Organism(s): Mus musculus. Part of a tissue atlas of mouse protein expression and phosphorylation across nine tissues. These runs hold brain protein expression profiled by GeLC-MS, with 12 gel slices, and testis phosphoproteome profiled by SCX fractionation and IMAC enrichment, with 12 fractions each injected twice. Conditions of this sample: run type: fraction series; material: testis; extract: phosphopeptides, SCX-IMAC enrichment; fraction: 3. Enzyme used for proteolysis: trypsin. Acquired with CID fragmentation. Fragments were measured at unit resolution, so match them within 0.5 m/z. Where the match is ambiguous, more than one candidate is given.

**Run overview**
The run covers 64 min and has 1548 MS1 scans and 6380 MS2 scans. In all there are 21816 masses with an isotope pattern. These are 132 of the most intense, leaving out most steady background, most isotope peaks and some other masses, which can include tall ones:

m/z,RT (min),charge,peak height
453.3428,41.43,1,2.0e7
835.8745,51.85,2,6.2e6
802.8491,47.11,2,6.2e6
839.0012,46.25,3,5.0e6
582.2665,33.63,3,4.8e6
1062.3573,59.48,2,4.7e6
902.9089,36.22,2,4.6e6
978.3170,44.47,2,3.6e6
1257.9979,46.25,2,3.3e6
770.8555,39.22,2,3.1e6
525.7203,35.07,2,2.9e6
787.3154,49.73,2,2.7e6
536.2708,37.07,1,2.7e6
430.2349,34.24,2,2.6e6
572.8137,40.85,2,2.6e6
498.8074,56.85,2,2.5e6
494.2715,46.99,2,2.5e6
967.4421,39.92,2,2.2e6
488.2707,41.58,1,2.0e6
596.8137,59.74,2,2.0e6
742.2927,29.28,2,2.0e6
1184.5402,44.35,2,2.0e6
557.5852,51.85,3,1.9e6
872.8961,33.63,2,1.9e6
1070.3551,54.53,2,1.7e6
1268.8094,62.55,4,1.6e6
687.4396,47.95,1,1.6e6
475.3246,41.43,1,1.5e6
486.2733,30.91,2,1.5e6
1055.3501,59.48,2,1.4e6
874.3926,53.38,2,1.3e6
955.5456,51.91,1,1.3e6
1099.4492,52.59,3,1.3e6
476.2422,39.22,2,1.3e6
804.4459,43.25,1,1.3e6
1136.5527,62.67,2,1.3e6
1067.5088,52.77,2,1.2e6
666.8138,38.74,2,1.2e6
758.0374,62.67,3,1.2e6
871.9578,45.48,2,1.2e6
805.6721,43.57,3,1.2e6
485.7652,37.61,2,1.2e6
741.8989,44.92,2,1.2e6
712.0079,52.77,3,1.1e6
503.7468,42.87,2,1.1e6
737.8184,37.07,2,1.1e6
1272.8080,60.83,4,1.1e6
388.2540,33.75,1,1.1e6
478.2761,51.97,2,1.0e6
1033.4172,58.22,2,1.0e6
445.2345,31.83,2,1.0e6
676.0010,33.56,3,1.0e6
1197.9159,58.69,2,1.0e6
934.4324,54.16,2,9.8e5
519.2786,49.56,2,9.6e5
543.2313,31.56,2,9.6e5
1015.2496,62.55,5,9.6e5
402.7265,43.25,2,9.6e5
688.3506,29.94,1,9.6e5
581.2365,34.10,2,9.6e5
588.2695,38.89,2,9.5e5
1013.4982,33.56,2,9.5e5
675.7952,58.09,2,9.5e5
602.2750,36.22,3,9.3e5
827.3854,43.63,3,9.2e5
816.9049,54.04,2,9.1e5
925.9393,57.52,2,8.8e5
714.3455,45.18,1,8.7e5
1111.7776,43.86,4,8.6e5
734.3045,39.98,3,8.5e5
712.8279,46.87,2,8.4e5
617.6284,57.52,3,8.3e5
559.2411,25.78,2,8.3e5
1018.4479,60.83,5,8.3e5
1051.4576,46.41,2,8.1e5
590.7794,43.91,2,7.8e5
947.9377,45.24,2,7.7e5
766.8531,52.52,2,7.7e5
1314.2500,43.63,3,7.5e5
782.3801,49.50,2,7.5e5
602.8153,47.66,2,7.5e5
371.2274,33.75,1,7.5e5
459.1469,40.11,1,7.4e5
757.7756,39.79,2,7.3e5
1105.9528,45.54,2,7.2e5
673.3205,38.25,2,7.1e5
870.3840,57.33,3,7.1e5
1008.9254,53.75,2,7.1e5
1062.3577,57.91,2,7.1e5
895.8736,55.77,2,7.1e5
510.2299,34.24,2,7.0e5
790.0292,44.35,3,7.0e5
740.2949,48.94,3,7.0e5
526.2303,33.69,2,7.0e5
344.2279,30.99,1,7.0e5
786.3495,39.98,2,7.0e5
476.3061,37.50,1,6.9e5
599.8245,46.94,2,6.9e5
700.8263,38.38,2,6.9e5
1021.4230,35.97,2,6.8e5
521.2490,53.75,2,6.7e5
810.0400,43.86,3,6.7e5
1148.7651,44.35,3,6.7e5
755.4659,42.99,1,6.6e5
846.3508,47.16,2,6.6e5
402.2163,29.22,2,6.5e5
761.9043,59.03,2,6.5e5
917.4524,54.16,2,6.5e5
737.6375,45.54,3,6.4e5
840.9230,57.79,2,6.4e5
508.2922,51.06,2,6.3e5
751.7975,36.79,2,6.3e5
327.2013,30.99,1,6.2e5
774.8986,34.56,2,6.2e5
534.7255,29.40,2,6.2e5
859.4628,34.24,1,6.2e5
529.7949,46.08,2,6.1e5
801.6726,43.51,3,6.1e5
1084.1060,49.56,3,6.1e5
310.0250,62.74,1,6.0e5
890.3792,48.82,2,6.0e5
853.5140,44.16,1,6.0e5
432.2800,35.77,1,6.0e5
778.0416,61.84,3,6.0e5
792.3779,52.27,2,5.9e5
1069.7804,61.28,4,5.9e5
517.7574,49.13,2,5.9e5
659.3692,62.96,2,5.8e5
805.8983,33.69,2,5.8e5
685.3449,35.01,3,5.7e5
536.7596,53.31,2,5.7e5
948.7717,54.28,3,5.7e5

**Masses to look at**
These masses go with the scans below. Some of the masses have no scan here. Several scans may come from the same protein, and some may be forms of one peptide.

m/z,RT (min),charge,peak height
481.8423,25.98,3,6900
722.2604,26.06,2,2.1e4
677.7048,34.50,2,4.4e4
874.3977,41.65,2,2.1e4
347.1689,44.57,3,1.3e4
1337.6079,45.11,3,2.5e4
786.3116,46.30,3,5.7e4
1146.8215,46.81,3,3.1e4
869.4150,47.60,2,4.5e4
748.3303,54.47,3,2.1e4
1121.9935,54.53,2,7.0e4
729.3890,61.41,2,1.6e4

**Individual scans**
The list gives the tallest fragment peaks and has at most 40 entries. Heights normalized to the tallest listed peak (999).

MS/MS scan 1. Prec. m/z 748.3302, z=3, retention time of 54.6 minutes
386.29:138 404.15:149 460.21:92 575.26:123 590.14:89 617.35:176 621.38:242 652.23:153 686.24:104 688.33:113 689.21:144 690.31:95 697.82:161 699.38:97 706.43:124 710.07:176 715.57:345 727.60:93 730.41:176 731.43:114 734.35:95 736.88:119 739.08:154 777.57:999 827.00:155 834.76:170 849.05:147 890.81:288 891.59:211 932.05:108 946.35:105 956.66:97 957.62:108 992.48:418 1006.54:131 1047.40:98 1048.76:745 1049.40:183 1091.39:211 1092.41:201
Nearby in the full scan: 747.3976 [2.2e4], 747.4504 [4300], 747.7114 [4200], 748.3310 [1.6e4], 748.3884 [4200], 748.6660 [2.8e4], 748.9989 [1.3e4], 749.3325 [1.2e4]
What it could be:
- NVS[Phospho]NPSAVMSETEEIDEALK [60%]
- NVSNPS[Phospho]AVMSETEEIDEALK [30%]
Peak identities under the best match:
  460.21 y4
  575.26 y5
  688.33 y6
  946.35 y8
  1047.40 y9
  697.82 y12(2+)
  932.05 y17(2+)
  834.76 b15(2+)
  992.48 b18(2+)
  1048.76 b19(2+)
  652.23 b7-98
  715.57 p-98(3+)

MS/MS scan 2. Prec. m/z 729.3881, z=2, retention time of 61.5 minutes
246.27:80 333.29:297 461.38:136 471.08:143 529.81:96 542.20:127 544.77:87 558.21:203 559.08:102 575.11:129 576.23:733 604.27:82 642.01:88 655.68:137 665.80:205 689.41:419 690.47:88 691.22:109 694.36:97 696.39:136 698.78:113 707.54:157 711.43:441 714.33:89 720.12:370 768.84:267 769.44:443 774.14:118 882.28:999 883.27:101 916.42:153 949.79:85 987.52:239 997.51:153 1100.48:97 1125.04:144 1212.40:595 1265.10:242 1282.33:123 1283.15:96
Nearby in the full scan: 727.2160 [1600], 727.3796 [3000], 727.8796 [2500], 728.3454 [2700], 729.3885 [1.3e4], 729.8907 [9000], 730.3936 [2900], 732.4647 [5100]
What it could be:
- [Carbamyl]-NSILAQVLDQSAR [90%]
Peak identities:
  246.27 y2
  333.29 y3
  461.38 y4
  576.23 y5
  689.41 y6
  916.42 y8
  987.52 y9
  1100.48 y10
  471.08 b4
  542.20 b5
  769.44 b7
  882.28 b8
  997.51 b9
  1212.40 b11
  558.21 y5-18
  642.01 y12-18(2+)
  720.12 p-18(2+)
  690.47 y6+i
  883.27 b8+i

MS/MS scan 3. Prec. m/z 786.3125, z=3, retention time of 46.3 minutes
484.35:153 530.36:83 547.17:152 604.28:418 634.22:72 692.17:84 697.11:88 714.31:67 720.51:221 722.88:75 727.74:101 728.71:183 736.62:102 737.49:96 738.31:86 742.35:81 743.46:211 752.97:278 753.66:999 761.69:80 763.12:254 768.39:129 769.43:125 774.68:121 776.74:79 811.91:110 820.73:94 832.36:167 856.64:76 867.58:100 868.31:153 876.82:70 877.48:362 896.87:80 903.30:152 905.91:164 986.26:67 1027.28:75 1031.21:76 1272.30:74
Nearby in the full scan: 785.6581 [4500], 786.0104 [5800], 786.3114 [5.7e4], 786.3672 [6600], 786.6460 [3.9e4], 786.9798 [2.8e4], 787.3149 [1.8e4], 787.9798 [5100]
What it could be:
- S[Phospho]PDDDLGSSNWEAADLGNEER [75%]
- SPDDDLGSS[Phospho]NWEAADLGNEER [10%]
- another sequence or form [15%]
Peak identities under the best match:
  547.17 y4
  604.28 y5
  832.36 y7
  903.30 y8
  692.17 b12(2+)
  727.74 b13(2+)
  820.73 b15(2+)
  877.48 b16(2+)
  905.91 b17(2+)
  1027.28 b19(2+)
  714.31 b14-98(2+)
  811.91 b15-18(2+)
  868.31 b16-18(2+)
  896.87 b17-18(2+)
  753.66 p-98(3+)

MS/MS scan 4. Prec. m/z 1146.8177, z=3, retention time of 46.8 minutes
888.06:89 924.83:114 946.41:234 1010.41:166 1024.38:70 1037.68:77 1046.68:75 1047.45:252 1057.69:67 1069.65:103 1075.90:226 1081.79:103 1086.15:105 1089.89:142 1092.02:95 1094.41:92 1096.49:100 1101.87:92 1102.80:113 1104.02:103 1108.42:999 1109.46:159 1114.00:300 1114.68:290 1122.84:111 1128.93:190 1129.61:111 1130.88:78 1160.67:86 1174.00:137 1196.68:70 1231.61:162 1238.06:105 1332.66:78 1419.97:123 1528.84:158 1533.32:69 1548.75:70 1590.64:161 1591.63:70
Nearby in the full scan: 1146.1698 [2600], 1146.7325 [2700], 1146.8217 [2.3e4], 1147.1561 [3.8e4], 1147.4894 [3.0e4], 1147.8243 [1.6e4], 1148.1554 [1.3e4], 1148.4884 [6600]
What it could be:
- SAGS[Phospho]PSS[Phospho]DQDEKQLGQDESTAITSEQNDILK [35%]
- SAGS[Phospho]PS[Phospho]SDQDEKQLGQDESTAITSEQNDILK [30%]
- S[Phospho]AGS[Phospho]PSSDQDEKQLGQDESTAITSEQNDILK [10%]
- S[Phospho]AGSPSS[Phospho]DQDEKQLGQDESTAITSEQNDILK [5%]
- another sequence or form [20%]
Peak identities under the best match:
  946.41 y8
  1047.45 y9
  1160.67 y10
  1231.61 y11
  1332.66 y12
  1548.75 y14
  924.83 y17(2+)
  1174.00 y21(2+)
  1528.84 y27(2+)
  1094.41 y29(3+)
  1010.41 b18(2+)
  1196.68 b22(2+)
  1130.88 b21-18(2+)
  1238.06 b23-18(2+)
  1114.00 p-98(3+)

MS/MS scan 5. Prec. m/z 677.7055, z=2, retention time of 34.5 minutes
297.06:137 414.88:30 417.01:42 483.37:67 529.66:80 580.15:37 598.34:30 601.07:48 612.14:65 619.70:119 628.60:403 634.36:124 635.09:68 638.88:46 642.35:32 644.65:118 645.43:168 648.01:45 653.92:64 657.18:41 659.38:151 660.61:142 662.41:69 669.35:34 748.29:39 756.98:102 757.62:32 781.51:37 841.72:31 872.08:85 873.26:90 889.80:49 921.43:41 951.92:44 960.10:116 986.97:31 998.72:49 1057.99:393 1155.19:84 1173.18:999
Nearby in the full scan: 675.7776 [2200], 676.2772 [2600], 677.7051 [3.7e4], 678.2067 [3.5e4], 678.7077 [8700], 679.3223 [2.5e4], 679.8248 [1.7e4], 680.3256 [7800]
What it could be:
- VMDS[Phospho]DEDDADY [99%]
Peak identities:
  297.06 y2
  756.98 b6
  872.08 b7
  986.97 b8
  1057.99 b9
  1173.18 b10
  580.15 y5-18
  414.88 b4-98
  960.10 b9-98
  1155.19 b10-18
  628.60 p-98(2+)

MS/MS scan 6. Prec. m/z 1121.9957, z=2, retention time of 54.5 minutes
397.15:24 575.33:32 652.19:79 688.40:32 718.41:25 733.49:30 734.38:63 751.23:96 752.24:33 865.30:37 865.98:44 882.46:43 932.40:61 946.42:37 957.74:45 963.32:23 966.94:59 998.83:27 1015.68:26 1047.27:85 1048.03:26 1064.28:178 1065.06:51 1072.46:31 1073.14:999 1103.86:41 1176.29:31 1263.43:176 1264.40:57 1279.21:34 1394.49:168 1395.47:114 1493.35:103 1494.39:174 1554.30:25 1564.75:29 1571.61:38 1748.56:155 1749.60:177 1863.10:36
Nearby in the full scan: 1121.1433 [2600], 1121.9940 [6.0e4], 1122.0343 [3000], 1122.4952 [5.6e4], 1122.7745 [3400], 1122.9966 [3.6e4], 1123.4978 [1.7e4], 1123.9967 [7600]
What it could be:
- NVS[Phospho]NPSAVMSETEEIDEALK [90%]
- NVSNPS[Phospho]AVMSETEEIDEALK [10%]
Peak identities under the best match:
  575.33 y5
  688.40 y6
  946.42 y8
  1047.27 y9
  1176.29 y10
  1263.43 y11
  1394.49 y12
  1493.35 y13
  1564.75 y14
  1748.56 y16
  865.98 y16-18(2+)
  397.15 b4-98
  652.19 b7-98
  751.23 b8-98
  882.46 b9-98
  963.32 b9-17
  1279.21 b12-18
  1073.14 p-98(2+)
  752.24 b8-98+i
  1264.40 y11+i
  1395.47 y12+i
  1749.60 y16+i

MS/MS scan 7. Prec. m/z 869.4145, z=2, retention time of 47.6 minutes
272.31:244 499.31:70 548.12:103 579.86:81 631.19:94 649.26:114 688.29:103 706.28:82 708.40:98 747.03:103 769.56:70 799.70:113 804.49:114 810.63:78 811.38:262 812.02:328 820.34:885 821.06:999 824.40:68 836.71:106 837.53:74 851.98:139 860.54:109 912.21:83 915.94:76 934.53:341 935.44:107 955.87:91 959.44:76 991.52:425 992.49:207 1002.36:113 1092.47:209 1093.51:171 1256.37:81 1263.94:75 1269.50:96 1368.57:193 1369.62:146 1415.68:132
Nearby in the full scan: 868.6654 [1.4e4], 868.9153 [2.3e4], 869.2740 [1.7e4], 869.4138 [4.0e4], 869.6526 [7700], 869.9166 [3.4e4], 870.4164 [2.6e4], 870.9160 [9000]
What it could be:
- SLS[Phospho]DYTGPPQLQVPR [60%]
- S[Phospho]LSDYTGPPQLQVPR [35%]
Peak identities under the best match:
  272.31 y2
  499.31 y4
  934.53 y8
  991.52 y9
  1092.47 y10
  769.56 y13(2+)
  747.03 b6
  804.49 b7
  548.12 b5-98
  649.26 b6-98
  706.28 b7-98
  1269.50 b12-98
  1368.57 b13-98
  820.34 p-98(2+)
  860.54 p-18(2+)
  935.44 y8+i
  992.49 y9+i
  1093.51 y10+i
  1369.62 b13-98+i

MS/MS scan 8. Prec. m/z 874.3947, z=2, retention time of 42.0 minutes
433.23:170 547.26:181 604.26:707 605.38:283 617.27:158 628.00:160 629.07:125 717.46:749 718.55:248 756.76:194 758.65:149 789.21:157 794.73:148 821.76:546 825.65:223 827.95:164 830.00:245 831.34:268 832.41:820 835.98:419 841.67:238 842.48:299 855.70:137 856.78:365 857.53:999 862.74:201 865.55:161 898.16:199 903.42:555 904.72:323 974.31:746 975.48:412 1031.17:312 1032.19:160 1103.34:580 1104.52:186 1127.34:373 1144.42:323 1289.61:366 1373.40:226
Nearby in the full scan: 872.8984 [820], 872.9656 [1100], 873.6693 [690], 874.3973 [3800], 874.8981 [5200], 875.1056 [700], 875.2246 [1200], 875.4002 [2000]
What it could be:
- LGSSNWEAADLGNEER [99%]
Peak identities:
  433.23 y3
  547.26 y4
  604.26 y5
  717.46 y6
  832.41 y7
  903.42 y8
  974.31 y9
  1103.34 y10
  1289.61 y11
  789.21 y14(2+)
  1144.42 b11
  617.27 a6
  865.55 p-18(2+)
  605.38 y5+i
  718.55 y6+i
  975.48 y9+i
  1104.52 y10+i

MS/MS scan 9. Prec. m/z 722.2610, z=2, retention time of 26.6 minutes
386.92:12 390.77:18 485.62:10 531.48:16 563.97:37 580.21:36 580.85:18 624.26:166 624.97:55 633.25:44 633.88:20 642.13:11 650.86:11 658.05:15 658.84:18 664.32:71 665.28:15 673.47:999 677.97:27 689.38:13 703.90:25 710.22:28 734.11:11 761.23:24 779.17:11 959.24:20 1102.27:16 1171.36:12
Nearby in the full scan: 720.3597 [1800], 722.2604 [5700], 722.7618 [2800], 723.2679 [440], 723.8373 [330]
What it could be:
- VSMS[Phospho]PKS[Phospho]PQS[Phospho]R [95%]
Peak identities:
  710.22 b6
  580.21 y9-98(2+)
  386.92 b4-98
  779.17 b7-98
  1171.36 b10-98
  673.47 p-98(2+)

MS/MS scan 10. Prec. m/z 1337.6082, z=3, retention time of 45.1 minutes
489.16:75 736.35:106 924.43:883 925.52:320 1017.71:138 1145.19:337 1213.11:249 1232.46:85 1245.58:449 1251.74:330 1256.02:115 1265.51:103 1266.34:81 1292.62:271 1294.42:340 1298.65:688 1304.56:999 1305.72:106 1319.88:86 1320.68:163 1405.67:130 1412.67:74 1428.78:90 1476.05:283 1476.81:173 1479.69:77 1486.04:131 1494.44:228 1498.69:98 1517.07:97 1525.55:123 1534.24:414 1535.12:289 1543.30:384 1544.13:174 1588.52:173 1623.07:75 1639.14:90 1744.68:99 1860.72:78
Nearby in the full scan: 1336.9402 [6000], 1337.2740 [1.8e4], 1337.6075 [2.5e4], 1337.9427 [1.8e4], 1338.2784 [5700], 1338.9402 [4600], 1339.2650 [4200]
What it could be:
- GAEPS[Phospho]PGGTPQPSRPGS[Phospho]PTGPPEVITEDTQPPQLGQER with an M+2 precursor [60%]
- GAEPS[Phospho]PGGTPQPS[Phospho]RPGSPTGPPEVITEDTQPPQLGQER with an M+2 precursor [20%]
- another sequence or form [20%]
Peak identities under the best match:
  489.16 y4
  924.43 y8
  1498.69 y13
  1017.71 y18(2+)
  1145.19 y21(2+)
  1476.05 y27(2+)
  1588.52 y29(2+)
  1639.14 y30(2+)
  1744.68 y33(2+)
  1294.42 y36(3+)
  1256.02 b25(2+)
  1428.78 b28(2+)
  1543.30 b30(2+)
  736.35 b9-98
  1494.44 b30-98(2+)
  1534.24 b30-18(2+)
  1304.56 p-98(3+)
  925.52 y8+i

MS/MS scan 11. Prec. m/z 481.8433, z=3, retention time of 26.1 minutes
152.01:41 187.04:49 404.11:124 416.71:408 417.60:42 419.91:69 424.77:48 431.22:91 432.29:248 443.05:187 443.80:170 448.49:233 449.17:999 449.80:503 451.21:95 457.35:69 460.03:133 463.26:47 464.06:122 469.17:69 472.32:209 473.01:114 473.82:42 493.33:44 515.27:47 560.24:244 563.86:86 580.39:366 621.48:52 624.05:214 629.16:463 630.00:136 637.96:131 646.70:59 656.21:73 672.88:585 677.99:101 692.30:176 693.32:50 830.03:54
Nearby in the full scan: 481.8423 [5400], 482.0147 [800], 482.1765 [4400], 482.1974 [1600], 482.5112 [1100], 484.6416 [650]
What it could be:
- VSMS[Phospho]PKS[Phospho]PQS[Phospho]R [95%]
Peak identities:
  563.86 y8(2+)
  629.16 y9(2+)
  419.91 y9(3+)
  672.88 y10(2+)
  187.04 b2
  469.17 y4-98
  580.39 y9-98(2+)
  624.05 y10-98(2+)
  692.30 b6-18
  449.17 p-98(3+)
  693.32 b6-18+i

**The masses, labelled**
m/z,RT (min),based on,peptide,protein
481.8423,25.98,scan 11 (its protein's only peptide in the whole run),VSMS[Phospho]PKS[Phospho]PQS[Phospho]R,Smc1b (rests on one peptide)
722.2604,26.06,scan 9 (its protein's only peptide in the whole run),VSMS[Phospho]PKS[Phospho]PQS[Phospho]R,Smc1b (rests on one peptide)
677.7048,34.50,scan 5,VMDS[Phospho]DEDDADY,Pdcd5
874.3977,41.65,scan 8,LGSSNWEAADLGNEER,Smap
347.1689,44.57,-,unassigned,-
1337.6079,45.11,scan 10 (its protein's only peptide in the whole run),GAEPS[Phospho]PGGTPQPSRPGS[Phospho]PTGPPEVITEDTQPPQLGQER with an M+2 precursor (uncertain),"Bcl7c, if the peptide is right (rests on one peptide)"
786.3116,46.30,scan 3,S[Phospho]PDDDLGSSNWEAADLGNEER (site uncertain),Smap
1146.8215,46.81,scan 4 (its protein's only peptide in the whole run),SAGS[Phospho]PSS[Phospho]DQDEKQLGQDESTAITSEQNDILK (only a guess),"Prrc2c, if the peptide is right (rests on one peptide)"
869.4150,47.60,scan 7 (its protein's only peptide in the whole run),SLS[Phospho]DYTGPPQLQVPR (site uncertain),Svil (rests on one peptide)
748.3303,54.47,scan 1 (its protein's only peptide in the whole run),NVS[Phospho]NPSAVMSETEEIDEALK (site uncertain),Rnf17 (rests on one peptide)
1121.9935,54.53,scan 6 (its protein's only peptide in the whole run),NVS[Phospho]NPSAVMSETEEIDEALK (site uncertain),Rnf17 (rests on one peptide)
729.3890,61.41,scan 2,[Carbamyl]-NSILAQVLDQSAR,Pdcd5

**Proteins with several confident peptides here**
- Scans 2 and 5: 2 peptides of Programmed cell death protein 5 (Pdcd5, P56812). These scans cover residues 41-53 and 116-126 of its 126 residues.
- Scans 3 and 8: 2 peptides of Small acidic protein (Smap, Q9R0P4). These scans cover residues 17-37 of its 181 residues.